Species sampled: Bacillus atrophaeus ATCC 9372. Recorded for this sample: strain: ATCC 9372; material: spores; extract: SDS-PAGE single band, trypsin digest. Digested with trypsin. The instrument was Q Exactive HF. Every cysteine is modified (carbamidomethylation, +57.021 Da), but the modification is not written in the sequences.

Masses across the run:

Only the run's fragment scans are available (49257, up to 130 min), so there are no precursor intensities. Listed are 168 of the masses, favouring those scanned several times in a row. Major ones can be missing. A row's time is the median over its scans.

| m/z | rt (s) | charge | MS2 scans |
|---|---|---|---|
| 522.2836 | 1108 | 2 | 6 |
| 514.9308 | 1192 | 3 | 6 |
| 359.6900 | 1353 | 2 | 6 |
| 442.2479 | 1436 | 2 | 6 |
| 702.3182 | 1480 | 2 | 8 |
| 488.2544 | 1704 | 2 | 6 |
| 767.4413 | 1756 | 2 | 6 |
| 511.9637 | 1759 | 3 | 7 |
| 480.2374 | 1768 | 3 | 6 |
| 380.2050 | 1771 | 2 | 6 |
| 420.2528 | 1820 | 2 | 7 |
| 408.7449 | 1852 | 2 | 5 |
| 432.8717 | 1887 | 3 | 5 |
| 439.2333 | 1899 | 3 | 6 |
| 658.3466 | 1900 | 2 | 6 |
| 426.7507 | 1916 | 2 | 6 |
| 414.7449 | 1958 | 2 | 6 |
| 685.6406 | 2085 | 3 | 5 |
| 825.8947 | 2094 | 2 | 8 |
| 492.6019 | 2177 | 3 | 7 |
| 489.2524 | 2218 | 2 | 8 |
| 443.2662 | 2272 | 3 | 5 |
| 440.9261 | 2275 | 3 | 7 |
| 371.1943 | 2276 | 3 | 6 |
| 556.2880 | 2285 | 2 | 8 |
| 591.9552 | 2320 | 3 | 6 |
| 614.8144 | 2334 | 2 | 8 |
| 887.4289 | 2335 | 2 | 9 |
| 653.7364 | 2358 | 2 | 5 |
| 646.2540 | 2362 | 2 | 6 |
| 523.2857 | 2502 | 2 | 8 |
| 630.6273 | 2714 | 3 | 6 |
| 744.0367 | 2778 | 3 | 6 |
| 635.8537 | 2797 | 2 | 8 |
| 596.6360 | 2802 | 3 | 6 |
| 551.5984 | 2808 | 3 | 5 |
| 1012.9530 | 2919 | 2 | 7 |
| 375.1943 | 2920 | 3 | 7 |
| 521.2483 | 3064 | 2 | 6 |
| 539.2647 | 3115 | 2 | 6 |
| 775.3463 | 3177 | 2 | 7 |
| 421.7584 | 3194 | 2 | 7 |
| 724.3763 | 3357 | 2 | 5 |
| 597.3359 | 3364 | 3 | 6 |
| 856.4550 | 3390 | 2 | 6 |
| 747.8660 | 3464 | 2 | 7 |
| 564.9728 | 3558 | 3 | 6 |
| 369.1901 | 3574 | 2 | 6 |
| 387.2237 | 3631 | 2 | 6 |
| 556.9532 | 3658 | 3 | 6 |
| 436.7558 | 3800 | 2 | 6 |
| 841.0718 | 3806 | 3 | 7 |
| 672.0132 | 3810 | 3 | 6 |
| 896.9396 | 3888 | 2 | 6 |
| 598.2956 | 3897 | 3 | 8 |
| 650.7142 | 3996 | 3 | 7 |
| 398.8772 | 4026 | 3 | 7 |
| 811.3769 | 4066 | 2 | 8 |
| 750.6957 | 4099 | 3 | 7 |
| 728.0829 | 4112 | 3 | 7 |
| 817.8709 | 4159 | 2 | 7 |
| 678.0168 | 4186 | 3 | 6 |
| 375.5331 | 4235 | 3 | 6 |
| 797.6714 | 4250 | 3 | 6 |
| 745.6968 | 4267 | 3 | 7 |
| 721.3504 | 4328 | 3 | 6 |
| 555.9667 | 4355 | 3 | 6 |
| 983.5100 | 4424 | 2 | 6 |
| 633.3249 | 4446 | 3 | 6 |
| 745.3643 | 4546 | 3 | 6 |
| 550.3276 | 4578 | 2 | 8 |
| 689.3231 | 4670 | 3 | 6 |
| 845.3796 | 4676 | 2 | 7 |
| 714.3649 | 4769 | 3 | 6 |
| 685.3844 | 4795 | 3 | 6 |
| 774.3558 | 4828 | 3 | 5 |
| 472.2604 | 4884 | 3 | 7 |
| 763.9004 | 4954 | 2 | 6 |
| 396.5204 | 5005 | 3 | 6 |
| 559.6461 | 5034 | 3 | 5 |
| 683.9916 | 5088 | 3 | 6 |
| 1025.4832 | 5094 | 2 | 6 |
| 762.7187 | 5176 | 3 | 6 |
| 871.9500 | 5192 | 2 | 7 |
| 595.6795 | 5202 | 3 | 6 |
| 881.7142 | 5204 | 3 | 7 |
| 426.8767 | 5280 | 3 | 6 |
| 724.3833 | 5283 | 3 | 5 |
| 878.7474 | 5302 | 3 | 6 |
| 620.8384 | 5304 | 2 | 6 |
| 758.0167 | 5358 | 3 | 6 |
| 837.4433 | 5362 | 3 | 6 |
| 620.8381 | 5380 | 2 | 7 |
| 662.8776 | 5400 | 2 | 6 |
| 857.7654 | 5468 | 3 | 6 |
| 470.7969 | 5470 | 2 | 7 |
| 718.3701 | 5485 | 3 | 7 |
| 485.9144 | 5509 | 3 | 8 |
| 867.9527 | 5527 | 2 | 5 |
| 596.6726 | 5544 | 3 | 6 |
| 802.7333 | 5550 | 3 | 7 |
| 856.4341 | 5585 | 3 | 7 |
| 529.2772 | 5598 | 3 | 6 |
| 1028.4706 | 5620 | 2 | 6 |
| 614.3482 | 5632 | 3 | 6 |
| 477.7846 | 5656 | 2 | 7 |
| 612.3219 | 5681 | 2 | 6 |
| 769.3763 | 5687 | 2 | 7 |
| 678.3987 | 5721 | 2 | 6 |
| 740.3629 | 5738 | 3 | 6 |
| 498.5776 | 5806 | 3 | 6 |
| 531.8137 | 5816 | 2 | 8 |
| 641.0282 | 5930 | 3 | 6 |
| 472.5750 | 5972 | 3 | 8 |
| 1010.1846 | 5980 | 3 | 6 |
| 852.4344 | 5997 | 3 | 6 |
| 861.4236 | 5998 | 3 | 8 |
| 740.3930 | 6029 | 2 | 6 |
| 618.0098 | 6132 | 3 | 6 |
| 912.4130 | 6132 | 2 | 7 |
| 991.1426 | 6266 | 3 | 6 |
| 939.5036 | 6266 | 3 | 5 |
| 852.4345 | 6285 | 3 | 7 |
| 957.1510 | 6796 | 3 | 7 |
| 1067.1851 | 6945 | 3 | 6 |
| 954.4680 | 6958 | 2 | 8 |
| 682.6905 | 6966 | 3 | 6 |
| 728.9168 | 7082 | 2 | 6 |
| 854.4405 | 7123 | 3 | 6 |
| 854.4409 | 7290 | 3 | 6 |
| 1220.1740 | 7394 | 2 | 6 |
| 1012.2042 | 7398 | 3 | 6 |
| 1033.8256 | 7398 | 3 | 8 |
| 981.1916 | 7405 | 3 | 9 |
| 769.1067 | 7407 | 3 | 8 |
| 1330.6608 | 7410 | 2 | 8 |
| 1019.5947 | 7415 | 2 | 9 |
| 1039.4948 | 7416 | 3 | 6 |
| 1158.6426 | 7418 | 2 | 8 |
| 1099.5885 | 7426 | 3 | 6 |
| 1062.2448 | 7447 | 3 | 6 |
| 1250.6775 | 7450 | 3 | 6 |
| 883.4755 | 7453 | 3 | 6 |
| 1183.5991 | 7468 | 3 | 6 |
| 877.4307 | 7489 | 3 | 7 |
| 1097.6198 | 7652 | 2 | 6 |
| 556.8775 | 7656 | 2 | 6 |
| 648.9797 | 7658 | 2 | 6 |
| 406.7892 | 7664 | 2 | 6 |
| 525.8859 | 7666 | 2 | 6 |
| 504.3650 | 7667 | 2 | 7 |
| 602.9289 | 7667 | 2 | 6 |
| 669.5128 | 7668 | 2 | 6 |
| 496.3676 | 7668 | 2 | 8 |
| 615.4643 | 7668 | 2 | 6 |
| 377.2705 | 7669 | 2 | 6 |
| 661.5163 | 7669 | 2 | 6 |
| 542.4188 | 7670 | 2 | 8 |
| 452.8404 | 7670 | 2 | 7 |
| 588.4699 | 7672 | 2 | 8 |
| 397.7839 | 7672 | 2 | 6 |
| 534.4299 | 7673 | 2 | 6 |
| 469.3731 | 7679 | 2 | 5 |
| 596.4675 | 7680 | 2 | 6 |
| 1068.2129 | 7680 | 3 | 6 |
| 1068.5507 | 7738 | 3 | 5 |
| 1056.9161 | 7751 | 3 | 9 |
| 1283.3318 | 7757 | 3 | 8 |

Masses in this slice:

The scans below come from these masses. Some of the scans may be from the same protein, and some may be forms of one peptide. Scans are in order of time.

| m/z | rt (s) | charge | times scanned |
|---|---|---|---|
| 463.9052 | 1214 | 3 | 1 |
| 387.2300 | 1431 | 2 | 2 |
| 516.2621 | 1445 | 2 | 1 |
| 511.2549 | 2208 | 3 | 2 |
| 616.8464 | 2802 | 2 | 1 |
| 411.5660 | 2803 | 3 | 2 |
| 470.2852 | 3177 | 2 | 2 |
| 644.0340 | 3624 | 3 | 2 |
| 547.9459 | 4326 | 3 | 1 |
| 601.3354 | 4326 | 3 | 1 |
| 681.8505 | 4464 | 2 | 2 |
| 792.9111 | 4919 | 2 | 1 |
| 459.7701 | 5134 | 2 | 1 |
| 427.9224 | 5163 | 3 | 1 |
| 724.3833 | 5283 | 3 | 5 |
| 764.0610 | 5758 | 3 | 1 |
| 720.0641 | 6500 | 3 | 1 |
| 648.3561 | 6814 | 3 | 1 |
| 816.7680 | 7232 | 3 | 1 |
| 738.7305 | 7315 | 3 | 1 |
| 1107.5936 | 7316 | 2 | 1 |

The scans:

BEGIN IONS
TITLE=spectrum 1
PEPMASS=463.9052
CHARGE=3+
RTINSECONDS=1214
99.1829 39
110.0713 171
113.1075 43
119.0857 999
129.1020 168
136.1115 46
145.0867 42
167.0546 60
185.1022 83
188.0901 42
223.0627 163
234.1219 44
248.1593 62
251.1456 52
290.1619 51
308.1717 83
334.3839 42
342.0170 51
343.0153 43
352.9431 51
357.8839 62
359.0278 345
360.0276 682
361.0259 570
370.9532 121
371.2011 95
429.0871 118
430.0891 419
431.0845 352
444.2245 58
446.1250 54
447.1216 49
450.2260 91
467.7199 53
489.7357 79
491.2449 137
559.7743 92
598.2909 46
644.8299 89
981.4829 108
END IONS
Fragment annotation:
y2: 248.1593
y8: 981.4829
y8²⁺: 491.2449
y9²⁺: 559.7743
y11²⁺: 644.8299
y1-H2O: 129.1020
Imm-H: 110.0713
Best match: TGIHPESYKETK (prob. 90%)
Protein: RNA helicase (BATR1942_21115, A0ABM5M4F1)

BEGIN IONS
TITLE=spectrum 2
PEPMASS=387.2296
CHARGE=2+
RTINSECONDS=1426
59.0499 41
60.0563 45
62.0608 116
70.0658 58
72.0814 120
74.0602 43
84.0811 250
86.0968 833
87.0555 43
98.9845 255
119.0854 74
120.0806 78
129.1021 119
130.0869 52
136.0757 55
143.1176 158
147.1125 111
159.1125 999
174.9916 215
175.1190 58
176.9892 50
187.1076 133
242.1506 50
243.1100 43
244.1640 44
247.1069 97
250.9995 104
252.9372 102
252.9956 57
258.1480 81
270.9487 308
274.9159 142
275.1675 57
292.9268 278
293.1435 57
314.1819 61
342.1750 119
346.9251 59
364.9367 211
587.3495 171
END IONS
Fragment annotation:
y1: 147.1125
y6: 587.3495
b2: 187.1076
b3: 258.1480
y1-H2O: 129.1021
y1-NH3: 130.0869
a2: 159.1125
internal AGN: 243.1100
internal VAGN: 342.1750
Imm-V: 72.0814
Imm-K-NH3: 84.0811
Imm-N: 87.0555
Best match: SVAGNVVK (prob. 90%)
Protein: RNA helicase (BATR1942_21115, A0ABM5M4F1)

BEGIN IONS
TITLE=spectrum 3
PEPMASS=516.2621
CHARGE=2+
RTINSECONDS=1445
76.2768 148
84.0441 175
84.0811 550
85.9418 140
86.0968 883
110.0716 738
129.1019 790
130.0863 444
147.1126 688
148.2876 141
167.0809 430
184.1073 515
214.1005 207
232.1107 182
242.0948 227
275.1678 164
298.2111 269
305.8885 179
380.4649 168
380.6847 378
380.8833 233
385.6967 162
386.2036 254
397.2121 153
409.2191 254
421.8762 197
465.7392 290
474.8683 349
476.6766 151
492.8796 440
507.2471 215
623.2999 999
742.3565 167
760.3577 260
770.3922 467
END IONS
Compared with scan 1, the neutral mass is about 358.18 Da lighter. Moved by the same mass, divided by the ion's charge: scan 1's y8 to 623.2999 (y5 here), y9²⁺ to 380.6847 (y6²⁺ here), y11²⁺ to 465.7392 (y8²⁺ here).
Fragment annotation:
y1: 147.1126
y3: 397.2121
y5: 623.2999
y6: 760.3577
y6²⁺: 380.6847
y8²⁺: 465.7392
b4: 409.2191
y1-H2O: 129.1019
y1-NH3: 130.0863
y6-H2O: 742.3565
parent-H2O²⁺: 507.2471
Imm-E-H2O: 84.0441
Imm-K-NH3: 84.0811
Imm-L/I: 86.0968
Imm-H: 110.0716
Best match: TGIHPESYK (prob. 99%)
Protein: RNA helicase (BATR1942_21115, A0ABM5M4F1)

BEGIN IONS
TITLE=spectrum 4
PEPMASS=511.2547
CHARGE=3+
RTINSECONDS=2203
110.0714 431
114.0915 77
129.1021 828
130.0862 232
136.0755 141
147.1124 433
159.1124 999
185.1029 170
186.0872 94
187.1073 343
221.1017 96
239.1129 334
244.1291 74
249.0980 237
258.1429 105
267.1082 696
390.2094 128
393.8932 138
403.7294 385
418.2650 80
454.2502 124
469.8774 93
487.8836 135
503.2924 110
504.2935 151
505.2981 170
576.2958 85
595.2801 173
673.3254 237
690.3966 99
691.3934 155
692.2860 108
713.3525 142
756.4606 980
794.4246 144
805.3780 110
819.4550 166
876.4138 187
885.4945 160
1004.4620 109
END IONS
Fragment annotation:
y1: 147.1124
y5: 576.2958
y6: 713.3525
y8: 1004.4620
y10²⁺: 595.2801
y12²⁺: 673.3254
b2: 187.1073
b3: 244.1291
y1-H2O: 129.1021
y1-NH3: 130.0862
y2-NH3: 258.1429
a2: 159.1124
Imm-H: 110.0714
Imm-Y: 136.0755
Best match: SVGVGQYQHDVSQK (prob. 99%)
Protein: RNA helicase (BATR1942_21115, A0ABM5M4F1)

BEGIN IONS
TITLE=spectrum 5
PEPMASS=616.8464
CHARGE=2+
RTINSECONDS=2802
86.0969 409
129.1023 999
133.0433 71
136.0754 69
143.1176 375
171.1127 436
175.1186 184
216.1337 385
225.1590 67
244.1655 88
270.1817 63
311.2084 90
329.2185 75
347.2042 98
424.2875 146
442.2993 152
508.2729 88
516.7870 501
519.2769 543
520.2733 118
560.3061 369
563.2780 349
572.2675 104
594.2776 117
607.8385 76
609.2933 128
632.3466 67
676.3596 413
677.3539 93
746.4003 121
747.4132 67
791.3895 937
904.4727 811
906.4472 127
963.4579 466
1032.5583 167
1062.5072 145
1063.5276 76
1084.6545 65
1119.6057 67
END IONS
Fragment annotation:
y1: 175.1186
y3: 347.2042
y5: 563.2780
y6: 676.3596
y7: 791.3895
y8: 904.4727
y9: 1032.5583
y9²⁺: 516.7870
y10: 1119.6057
y10²⁺: 560.3061
b3: 329.2185
b4: 442.2993
y9-NH3²⁺: 508.2729
b3-H2O: 311.2084
b4-H2O: 424.2875
parent-H2O²⁺: 607.8385
internal SK: 216.1337
Imm-L/I: 86.0969
Best match: ISKLDLSETAR (prob. 99%)
Protein: RNA helicase (BATR1942_21115, A0ABM5M4F1)

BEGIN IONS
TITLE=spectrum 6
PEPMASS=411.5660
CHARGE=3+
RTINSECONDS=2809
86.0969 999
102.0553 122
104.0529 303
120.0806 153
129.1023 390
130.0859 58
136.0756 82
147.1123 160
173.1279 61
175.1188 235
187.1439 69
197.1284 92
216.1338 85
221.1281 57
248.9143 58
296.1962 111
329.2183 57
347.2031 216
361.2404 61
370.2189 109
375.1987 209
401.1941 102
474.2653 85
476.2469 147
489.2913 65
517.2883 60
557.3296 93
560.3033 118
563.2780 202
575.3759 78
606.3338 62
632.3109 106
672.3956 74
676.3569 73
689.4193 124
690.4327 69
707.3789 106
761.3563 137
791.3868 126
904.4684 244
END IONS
Same neutral mass as scan 5, at another charge and at about the same time. Recurring here: that scan's b3, y1, y3, y5, y6, y7, y8 and y10²⁺.
Fragment annotation:
y1: 175.1188
y3: 347.2031
y4: 476.2469
y5: 563.2780
y6: 676.3569
y7: 791.3868
y8: 904.4684
y10²⁺: 560.3033
b3: 329.2183
b5: 557.3296
b7-H2O²⁺: 370.2189
a2: 173.1279
internal SK: 216.1338
Imm-L/I: 86.0969
Imm-E: 102.0553
Best match: ISKLDLSETAR (prob. 99%)
Protein: RNA helicase (BATR1942_21115, A0ABM5M4F1)

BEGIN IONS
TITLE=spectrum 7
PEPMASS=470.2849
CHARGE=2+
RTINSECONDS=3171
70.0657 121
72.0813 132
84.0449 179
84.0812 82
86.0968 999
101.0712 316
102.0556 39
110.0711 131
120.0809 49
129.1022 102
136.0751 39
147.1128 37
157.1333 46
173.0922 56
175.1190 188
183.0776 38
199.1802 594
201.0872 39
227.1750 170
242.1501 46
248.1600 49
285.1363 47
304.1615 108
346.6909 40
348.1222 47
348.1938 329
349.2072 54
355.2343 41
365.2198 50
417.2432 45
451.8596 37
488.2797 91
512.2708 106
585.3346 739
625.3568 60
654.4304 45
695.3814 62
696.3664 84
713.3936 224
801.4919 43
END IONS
Fragment annotation:
y1: 175.1190
y2: 304.1615
y3: 417.2432
y4: 488.2797
y5: 585.3346
y6: 713.3936
b2: 227.1750
b3: 355.2343
y6-H2O: 695.3814
y6-NH3: 696.3664
y6-H2O²⁺: 348.1938
a2: 199.1802
internal IQ: 242.1501
Imm-P: 70.0657
Imm-E-H2O: 84.0449
Imm-L/I: 86.0968
Imm-Q: 101.0712
Imm-E: 102.0556
Best match: LIQPAIER (prob. 99%)
Protein: RNA helicase (BATR1942_21115, A0ABM5M4F1)

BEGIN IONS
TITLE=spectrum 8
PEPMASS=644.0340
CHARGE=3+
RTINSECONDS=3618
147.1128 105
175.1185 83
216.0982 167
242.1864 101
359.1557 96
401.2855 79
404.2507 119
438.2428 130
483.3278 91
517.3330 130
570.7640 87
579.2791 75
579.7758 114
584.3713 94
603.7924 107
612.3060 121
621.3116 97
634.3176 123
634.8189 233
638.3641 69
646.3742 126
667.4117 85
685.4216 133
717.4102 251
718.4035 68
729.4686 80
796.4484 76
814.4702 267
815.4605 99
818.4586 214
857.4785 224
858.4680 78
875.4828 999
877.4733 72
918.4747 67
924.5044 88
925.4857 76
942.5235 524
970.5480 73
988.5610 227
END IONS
Fragment annotation:
y1: 147.1128
y3: 404.2507
y4: 517.3330
y5: 646.3742
y6: 717.4102
y7: 818.4586
y8: 875.4828
y8²⁺: 438.2428
y9: 988.5610
b2: 242.1864
b4: 483.3278
b5: 584.3713
b6: 685.4216
b7: 814.4702
b8: 942.5235
y8-H2O: 857.4785
y8-NH3: 858.4680
y9-H2O: 970.5480
b6-H2O: 667.4117
b7-H2O: 796.4484
b8-H2O: 924.5044
b8-NH3: 925.4857
parent-NH3³⁺: 638.3641
internal TEQ: 359.1557
Best match: KLQLTTEQIGTAELKEK (prob. 99%)
Protein: RNA helicase (BATR1942_21115, A0ABM5M4F1)

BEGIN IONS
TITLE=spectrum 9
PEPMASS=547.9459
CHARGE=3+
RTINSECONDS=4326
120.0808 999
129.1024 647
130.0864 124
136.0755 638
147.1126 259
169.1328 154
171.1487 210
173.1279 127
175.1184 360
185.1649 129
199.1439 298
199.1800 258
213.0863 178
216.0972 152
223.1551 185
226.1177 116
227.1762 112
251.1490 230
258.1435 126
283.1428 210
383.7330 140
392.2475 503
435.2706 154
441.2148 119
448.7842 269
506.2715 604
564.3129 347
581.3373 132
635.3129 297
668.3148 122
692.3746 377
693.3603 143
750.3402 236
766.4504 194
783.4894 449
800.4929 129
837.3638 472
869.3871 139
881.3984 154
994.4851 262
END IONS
Fragment annotation:
y1: 175.1184
y4: 506.2715
y5: 635.3129
y6: 750.3402
y7: 837.3638
b2: 251.1490
b4: 435.2706
b5: 564.3129
b6: 692.3746
a2: 223.1551
Imm-F: 120.0808
Best match: HIIAEQLSDEPSFR (prob. 99%)
Protein: RNA helicase (BATR1942_21115, A0ABM5M4F1)

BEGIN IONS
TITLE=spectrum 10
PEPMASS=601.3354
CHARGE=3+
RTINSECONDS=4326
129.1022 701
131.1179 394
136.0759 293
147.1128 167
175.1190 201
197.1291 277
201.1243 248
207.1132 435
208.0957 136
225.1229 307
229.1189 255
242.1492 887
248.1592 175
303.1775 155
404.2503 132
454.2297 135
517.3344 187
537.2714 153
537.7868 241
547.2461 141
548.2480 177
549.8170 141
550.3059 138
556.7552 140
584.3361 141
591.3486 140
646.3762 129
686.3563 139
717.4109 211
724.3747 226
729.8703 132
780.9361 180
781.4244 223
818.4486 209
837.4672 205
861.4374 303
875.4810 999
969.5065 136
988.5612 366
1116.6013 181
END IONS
Compared with scan 8, this peptide measures about 128.10 Da lighter. The peaks in common include that scan's y1, y3, y4, y5, y6, y7, y8 and y9.
Fragment annotation:
y1: 147.1128
y3: 404.2503
y4: 517.3344
y5: 646.3762
y6: 717.4109
y7: 818.4486
y8: 875.4810
y9: 988.5612
y13²⁺: 724.3747
y14²⁺: 780.9361
b2: 242.1492
y1-H2O: 129.1022
y10-H2O²⁺: 549.8170
y10-NH3²⁺: 550.3059
b2-NH3: 225.1229
Best match: LQLTTEQIGTAELKEK (prob. 99%)
Protein: RNA helicase (BATR1942_21115, A0ABM5M4F1)

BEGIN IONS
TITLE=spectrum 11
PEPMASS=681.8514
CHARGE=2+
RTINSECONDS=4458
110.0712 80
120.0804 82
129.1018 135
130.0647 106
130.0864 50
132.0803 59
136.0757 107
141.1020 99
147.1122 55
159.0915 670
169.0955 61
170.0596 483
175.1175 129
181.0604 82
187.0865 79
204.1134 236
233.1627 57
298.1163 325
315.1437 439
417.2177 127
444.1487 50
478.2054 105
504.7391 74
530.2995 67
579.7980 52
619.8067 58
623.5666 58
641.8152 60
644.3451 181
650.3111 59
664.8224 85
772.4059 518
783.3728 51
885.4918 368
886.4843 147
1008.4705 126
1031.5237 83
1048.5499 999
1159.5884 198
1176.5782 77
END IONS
Fragment annotation:
y1: 175.1175
y3: 417.2177
y4: 530.2995
y5: 644.3451
y6: 772.4059
y7: 885.4918
y8: 1048.5499
b2: 315.1437
b3: 478.2054
y8-NH3: 1031.5237
y9-NH3: 1159.5884
b2-NH3: 298.1163
Imm-Y: 136.0757
Imm-W: 159.0915
Best match: WQYIQNLNQR (prob. 99%)
Protein: RNA helicase (BATR1942_21115, A0ABM5M4F1)

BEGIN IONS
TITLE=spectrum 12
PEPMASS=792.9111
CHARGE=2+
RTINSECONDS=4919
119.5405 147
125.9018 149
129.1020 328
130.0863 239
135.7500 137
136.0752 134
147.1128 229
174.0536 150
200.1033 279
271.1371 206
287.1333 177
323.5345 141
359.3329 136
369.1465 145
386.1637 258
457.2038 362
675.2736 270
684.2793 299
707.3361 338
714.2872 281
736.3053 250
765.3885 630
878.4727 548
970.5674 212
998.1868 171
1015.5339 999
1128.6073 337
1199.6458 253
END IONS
Fragment annotation:
y6: 765.3885
y7: 878.4727
y8: 1015.5339
y9: 1128.6073
y10: 1199.6458
b4: 386.1637
b5: 457.2038
b7: 707.3361
b4-NH3: 369.1465
internal AQ: 200.1033
internal AQA: 271.1371
Best match: ADAQAIHIFSENLR (prob. 90%)
Protein: RNA helicase (BATR1942_21115, A0ABM5M4F1)

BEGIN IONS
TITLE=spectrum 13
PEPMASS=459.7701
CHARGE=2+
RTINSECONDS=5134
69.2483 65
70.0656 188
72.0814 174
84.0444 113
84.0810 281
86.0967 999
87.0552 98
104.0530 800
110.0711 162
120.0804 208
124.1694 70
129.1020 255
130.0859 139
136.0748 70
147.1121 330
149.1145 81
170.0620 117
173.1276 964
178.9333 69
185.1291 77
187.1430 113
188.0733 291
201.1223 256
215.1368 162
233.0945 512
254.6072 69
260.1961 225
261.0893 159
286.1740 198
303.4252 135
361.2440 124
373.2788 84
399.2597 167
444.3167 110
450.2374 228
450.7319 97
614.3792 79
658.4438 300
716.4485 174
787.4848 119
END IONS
Fragment annotation:
y1: 147.1121
y2: 260.1961
y3: 373.2788
y4: 444.3167
y6: 658.4438
y7: 787.4848
b2: 261.0893
y1-H2O: 129.1020
y1-NH3: 130.0859
a2: 233.0945
internal LA: 185.1291
internal TL-CO: 187.1430
internal TL: 215.1368
internal TLA: 286.1740
internal TLAL: 399.2597
Imm-E-H2O: 84.0444
Imm-K-NH3: 84.0810
Imm-L/I: 86.0967
Imm-M: 104.0530
Best match: METLALLK (prob. 99%)
Protein: RNA helicase (BATR1942_21115, A0ABM5M4F1)

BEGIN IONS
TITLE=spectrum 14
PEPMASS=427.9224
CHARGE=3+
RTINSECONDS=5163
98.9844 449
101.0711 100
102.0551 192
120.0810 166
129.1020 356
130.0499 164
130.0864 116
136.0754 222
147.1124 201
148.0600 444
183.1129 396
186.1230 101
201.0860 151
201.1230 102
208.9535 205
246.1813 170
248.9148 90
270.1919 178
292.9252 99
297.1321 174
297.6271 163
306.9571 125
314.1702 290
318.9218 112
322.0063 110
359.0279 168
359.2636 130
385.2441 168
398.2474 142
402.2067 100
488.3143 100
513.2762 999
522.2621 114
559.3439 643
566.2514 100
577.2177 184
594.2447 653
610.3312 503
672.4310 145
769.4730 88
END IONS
Fragment annotation:
y1: 147.1124
y2: 246.1813
y3: 359.2636
y4: 488.3143
y5: 559.3439
y6: 672.4310
y7: 769.4730
y7²⁺: 385.2441
b2: 270.1919
b3: 398.2474
b4: 513.2762
b5: 610.3312
y1-H2O: 129.1020
y1-NH3: 130.0864
internal LAE: 314.1702
Imm-Q: 101.0711
Imm-E: 102.0551
Best match: RLQDPLAELVK (prob. 99%)
Protein: RNA helicase (BATR1942_21115, A0ABM5M4F1)

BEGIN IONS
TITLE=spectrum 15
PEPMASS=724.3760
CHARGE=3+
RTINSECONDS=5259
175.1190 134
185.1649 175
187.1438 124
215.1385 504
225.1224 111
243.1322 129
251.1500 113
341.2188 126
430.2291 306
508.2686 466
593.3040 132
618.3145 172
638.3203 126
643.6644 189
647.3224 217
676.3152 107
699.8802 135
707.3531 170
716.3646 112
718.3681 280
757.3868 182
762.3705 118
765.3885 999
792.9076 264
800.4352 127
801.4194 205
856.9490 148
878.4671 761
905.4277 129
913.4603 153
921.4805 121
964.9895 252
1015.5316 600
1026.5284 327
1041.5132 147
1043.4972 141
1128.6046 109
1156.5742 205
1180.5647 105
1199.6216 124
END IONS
Compared with scan 12, this peptide measures about 586.30 Da heavier. Recurring here: scan 12's y6, y7, y8 and y9. Moved by the same mass: scan 12's b5 to 1043.4972 (b10 here).
Fragment annotation:
y1: 175.1190
y5: 618.3145
y6: 765.3885
y7: 878.4671
y8: 1015.5316
y8²⁺: 508.2686
y9: 1128.6046
y12²⁺: 699.8802
y13²⁺: 757.3868
y14²⁺: 792.9076
y15²⁺: 856.9490
y16²⁺: 921.4805
y17²⁺: 964.9895
y17³⁺: 643.6644
b2: 243.1322
b10: 1043.4972
b11: 1156.5742
b12²⁺: 647.3224
b2-H2O: 225.1224
b12-H2O²⁺: 638.3203
a2: 215.1385
parent-H2O³⁺: 718.3681
internal IH: 251.1500
Best match: ELSEKADAQAIHIFSENLR (prob. 99%)
Protein: RNA helicase (BATR1942_21115, A0ABM5M4F1)

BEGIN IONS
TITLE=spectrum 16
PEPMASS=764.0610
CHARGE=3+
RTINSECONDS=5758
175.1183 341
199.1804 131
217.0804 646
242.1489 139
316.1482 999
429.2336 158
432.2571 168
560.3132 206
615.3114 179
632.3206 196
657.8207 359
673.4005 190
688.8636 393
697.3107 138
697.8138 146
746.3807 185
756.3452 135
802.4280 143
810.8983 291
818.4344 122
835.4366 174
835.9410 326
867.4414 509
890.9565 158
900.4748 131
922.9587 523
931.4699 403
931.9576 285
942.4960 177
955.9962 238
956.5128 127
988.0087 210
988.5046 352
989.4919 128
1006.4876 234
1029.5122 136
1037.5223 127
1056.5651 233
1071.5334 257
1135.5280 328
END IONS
Fragment annotation:
y1: 175.1183
y4: 432.2571
y5: 560.3132
y6: 673.4005
y7: 802.4280
y9: 1006.4876
y10: 1135.5280
y11²⁺: 632.3206
y12²⁺: 688.8636
y13²⁺: 746.3807
y14²⁺: 810.8983
y15²⁺: 867.4414
y16²⁺: 931.4699
y17²⁺: 988.0087
b2: 217.0804
b3: 316.1482
b4: 429.2336
y9-CH4SO: 942.4960
y15-CH4SO²⁺: 835.4366
y16-NH3²⁺: 922.9587
internal LQ: 242.1489
y15-CH4SO²⁺+i: 835.9410
y17²⁺+i: 988.5046
Best match: TDVLQLEDLKEGM(ox)ELQGTVR (prob. 99%)
Protein: RNA helicase (BATR1942_21115, A0ABM5M4F1)

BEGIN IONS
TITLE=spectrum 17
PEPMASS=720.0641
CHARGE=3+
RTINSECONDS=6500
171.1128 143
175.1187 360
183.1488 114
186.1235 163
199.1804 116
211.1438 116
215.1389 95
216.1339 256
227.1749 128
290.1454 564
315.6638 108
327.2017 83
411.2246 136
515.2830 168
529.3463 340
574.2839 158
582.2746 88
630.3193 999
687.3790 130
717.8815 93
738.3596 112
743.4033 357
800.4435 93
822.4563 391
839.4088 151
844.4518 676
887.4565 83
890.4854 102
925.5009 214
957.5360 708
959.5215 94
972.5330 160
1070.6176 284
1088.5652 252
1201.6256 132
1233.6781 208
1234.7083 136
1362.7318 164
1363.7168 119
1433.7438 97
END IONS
Fragment annotation:
y1: 175.1187
y2: 290.1454
y5: 630.3193
y5²⁺: 315.6638
y6: 743.4033
y7: 844.4518
y8: 957.5360
y9: 1070.6176
y10: 1233.6781
y11: 1362.7318
y14²⁺: 822.4563
b2: 216.1339
b5: 515.2830
b9: 925.5009
b10: 1088.5652
internal GL: 171.1128
internal PL-CO: 183.1488
internal KG: 186.1235
internal IL-CO: 199.1804
internal PL: 211.1438
internal LT: 215.1389
internal IL: 227.1749
internal EPLA: 411.2246
internal PLAEY: 574.2839
Best match: SKGLEPLAEYILTLPKDDR (prob. 99%)
Protein: RNA helicase (BATR1942_21115, A0ABM5M4F1)

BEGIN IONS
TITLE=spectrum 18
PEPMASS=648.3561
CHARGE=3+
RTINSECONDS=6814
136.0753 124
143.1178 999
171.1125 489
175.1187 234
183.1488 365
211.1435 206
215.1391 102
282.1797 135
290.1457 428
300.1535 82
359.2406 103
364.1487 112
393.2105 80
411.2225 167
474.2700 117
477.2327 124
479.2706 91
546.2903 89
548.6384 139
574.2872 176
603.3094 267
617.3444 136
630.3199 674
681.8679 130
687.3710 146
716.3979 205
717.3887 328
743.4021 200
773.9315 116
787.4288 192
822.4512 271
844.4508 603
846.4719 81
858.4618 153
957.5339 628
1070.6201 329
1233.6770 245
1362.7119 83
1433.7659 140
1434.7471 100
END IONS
Against scan 17, this peptide measures about 215.12 Da lighter. Recurring here: that scan's y5, y6, y7, y8, y9, y10, y11 and y14²⁺. Moved by the same mass: that scan's b5 to 300.1535 (b3 here).
Fragment annotation:
y1: 175.1187
y2: 290.1457
y5: 630.3199
y6: 743.4021
y7: 844.4508
y8: 957.5339
y8²⁺: 479.2706
y9: 1070.6201
y10: 1233.6770
y10²⁺: 617.3444
y11: 1362.7119
y11²⁺: 681.8679
y12: 1433.7659
y12²⁺: 717.3887
y13²⁺: 773.9315
y14²⁺: 822.4512
y14³⁺: 548.6384
b2: 171.1125
b3: 300.1535
a2: 143.1178
internal PL-CO: 183.1488
internal PL: 211.1435
internal LT: 215.1391
internal PLA: 282.1797
internal AEY: 364.1487
internal EPLA: 411.2225
internal LAEY: 477.2327
internal PLAEY: 574.2872
internal PLAEYI: 687.3710
Imm-Y: 136.0753
Best match: GLEPLAEYILTLPKDDR (prob. 99%)
Protein: RNA helicase (BATR1942_21115, A0ABM5M4F1)

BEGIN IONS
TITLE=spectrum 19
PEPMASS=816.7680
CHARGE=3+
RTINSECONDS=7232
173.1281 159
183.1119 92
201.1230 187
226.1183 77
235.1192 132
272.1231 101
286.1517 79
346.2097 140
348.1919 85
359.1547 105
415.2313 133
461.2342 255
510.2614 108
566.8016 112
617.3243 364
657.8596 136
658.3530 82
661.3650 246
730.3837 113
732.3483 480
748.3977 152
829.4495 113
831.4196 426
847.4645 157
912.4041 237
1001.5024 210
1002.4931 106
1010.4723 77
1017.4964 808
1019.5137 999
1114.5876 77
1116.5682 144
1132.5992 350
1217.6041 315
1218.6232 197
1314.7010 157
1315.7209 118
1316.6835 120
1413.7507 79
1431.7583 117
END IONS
Fragment annotation:
y3: 346.2097
y4: 461.2342
y6: 617.3243
y7: 732.3483
y8: 831.4196
y9: 1017.4964
y10: 1116.5682
y11: 1217.6041
y12: 1316.6835
b2: 235.1192
b6: 661.3650
b7: 748.3977
b8: 847.4645
b10: 1019.5137
b10²⁺: 510.2614
b11: 1132.5992
b11²⁺: 566.8016
b7-H2O: 730.3837
b8-H2O: 829.4495
b8-H2O²⁺: 415.2313
b10-H2O: 1001.5024
b11-H2O: 1114.5876
b13-H2O: 1314.7010
b13-H2O²⁺: 657.8596
internal VT-CO: 173.1281
internal VT-H2O: 183.1119
internal VT: 201.1230
internal VGD: 272.1231
internal SVGD: 359.1547
Best match: HPLDVVSVGDIVTVWVDGVDAQK (prob. 99%)
Protein: RNA helicase (BATR1942_21115, A0ABM5M4F1)

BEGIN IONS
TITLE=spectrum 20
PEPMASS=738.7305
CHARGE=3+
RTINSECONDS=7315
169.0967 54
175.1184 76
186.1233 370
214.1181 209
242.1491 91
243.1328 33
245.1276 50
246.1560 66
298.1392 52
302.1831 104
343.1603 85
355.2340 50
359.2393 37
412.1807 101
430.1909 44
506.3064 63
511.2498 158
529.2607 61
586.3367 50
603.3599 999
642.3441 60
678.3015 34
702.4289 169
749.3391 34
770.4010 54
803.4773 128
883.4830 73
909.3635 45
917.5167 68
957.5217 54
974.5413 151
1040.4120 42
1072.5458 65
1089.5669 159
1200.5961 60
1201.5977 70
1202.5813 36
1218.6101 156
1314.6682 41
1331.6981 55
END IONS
Fragment annotation:
y1: 175.1184
y2: 246.1560
y3: 359.2393
y4: 506.3064
y5: 603.3599
y5²⁺: 302.1831
y6: 702.4289
y7: 803.4773
y8: 917.5167
y9: 974.5413
y10: 1089.5669
y11: 1218.6101
y12: 1331.6981
b2: 214.1181
b3: 343.1603
b4: 430.1909
b5: 529.2607
b6: 642.3441
b7: 770.4010
b8: 883.4830
y5-NH3: 586.3367
y9-NH3: 957.5217
y10-NH3: 1072.5458
y11-H2O: 1200.5961
y12-NH3: 1314.6682
b4-H2O: 412.1807
b5-H2O: 511.2498
a2: 186.1233
internal IQ: 242.1491
internal LE: 243.1328
internal PF: 245.1276
internal IQL: 355.2340
y11-H2O+i: 1201.5977
Best match: NVESVIQLLEDGNTVPFIAR (prob. 99%)
Protein: RNA helicase (BATR1942_21115, A0ABM5M4F1)

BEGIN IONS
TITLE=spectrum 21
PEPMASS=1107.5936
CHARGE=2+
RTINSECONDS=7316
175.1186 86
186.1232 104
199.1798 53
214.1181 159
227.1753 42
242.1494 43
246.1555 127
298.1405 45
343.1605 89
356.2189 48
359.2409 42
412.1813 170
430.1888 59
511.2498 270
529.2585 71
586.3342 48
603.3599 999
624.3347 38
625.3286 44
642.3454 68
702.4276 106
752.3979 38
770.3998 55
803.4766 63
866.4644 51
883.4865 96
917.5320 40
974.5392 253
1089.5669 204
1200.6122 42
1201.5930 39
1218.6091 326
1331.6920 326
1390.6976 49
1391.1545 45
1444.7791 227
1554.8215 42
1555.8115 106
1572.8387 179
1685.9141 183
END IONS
The same neutral mass as scan 20, in a different charge state and at about the same time. Shared peaks include that scan's y3, y5, y6, y7, y9, y10, y11 and y12.
Fragment annotation:
y1: 175.1186
y2: 246.1555
y3: 359.2409
y5: 603.3599
y6: 702.4276
y7: 803.4766
y9: 974.5392
y10: 1089.5669
y11: 1218.6091
y12: 1331.6920
y13: 1444.7791
y14: 1572.8387
y15: 1685.9141
b2: 214.1181
b3: 343.1605
b4: 430.1888
b5: 529.2585
b6: 642.3454
b7: 770.3998
b8: 883.4865
y5-NH3: 586.3342
y11-NH3: 1201.5930
y14-H2O: 1554.8215
y14-NH3: 1555.8115
b4-H2O: 412.1813
b5-H2O: 511.2498
b6-H2O: 624.3347
b7-H2O: 752.3979
b8-NH3: 866.4644
a2: 186.1232
internal LL-CO: 199.1798
internal LL: 227.1753
internal IQ: 242.1494
internal LLE: 356.2189
Best match: NVESVIQLLEDGNTVPFIAR (prob. 99%)
Protein: RNA helicase (BATR1942_21115, A0ABM5M4F1)

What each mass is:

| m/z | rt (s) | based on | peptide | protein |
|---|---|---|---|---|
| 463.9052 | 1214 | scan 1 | TGIHPESYKETK | RNA helicase (A0ABM5M4F1) |
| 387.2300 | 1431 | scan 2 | SVAGNVVK | RNA helicase (A0ABM5M4F1) |
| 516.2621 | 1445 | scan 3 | TGIHPESYK | RNA helicase (A0ABM5M4F1) |
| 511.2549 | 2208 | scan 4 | SVGVGQYQHDVSQK | RNA helicase (A0ABM5M4F1) |
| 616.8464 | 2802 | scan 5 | ISKLDLSETAR | RNA helicase (A0ABM5M4F1) |
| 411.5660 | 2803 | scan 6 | ISKLDLSETAR | RNA helicase (A0ABM5M4F1) |
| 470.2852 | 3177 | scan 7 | LIQPAIER | RNA helicase (A0ABM5M4F1) |
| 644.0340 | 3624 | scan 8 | KLQLTTEQIGTAELKEK | RNA helicase (A0ABM5M4F1) |
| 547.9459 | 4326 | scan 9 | HIIAEQLSDEPSFR | RNA helicase (A0ABM5M4F1) |
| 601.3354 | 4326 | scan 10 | LQLTTEQIGTAELKEK | RNA helicase (A0ABM5M4F1) |
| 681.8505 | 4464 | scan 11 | WQYIQNLNQR | RNA helicase (A0ABM5M4F1) |
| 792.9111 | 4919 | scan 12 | ADAQAIHIFSENLR | RNA helicase (A0ABM5M4F1) |
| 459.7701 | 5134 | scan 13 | METLALLK | RNA helicase (A0ABM5M4F1) |
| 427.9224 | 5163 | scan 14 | RLQDPLAELVK | RNA helicase (A0ABM5M4F1) |
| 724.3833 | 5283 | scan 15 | ELSEKADAQAIHIFSENLR | RNA helicase (A0ABM5M4F1) |
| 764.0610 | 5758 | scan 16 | TDVLQLEDLKEGM(ox)ELQGTVR | RNA helicase (A0ABM5M4F1) |
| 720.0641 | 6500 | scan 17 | SKGLEPLAEYILTLPKDDR | RNA helicase (A0ABM5M4F1) |
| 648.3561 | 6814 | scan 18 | GLEPLAEYILTLPKDDR | RNA helicase (A0ABM5M4F1) |
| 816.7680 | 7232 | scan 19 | HPLDVVSVGDIVTVWVDGVDAQK | RNA helicase (A0ABM5M4F1) |
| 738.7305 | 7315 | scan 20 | NVESVIQLLEDGNTVPFIAR | RNA helicase (A0ABM5M4F1) |
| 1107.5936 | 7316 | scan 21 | NVESVIQLLEDGNTVPFIAR | RNA helicase (A0ABM5M4F1) |

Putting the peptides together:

- Scans 1, 2, 3, 4, 5, 6, 7, 8, 9, 10, 11, 12, 13, 14, 15, 16, 17, 18, 19, 20 and 21: 19 peptides of RNA helicase (BATR1942_21115, A0ABM5M4F1). These scans cover residues 1-8, 21-40, 61-70, 121-139, 166-179, 280-287, 292-310, 444-454, 459-472, 510-517, 561-572, 577-604, 638-657 and 688-710 of its 719 residues.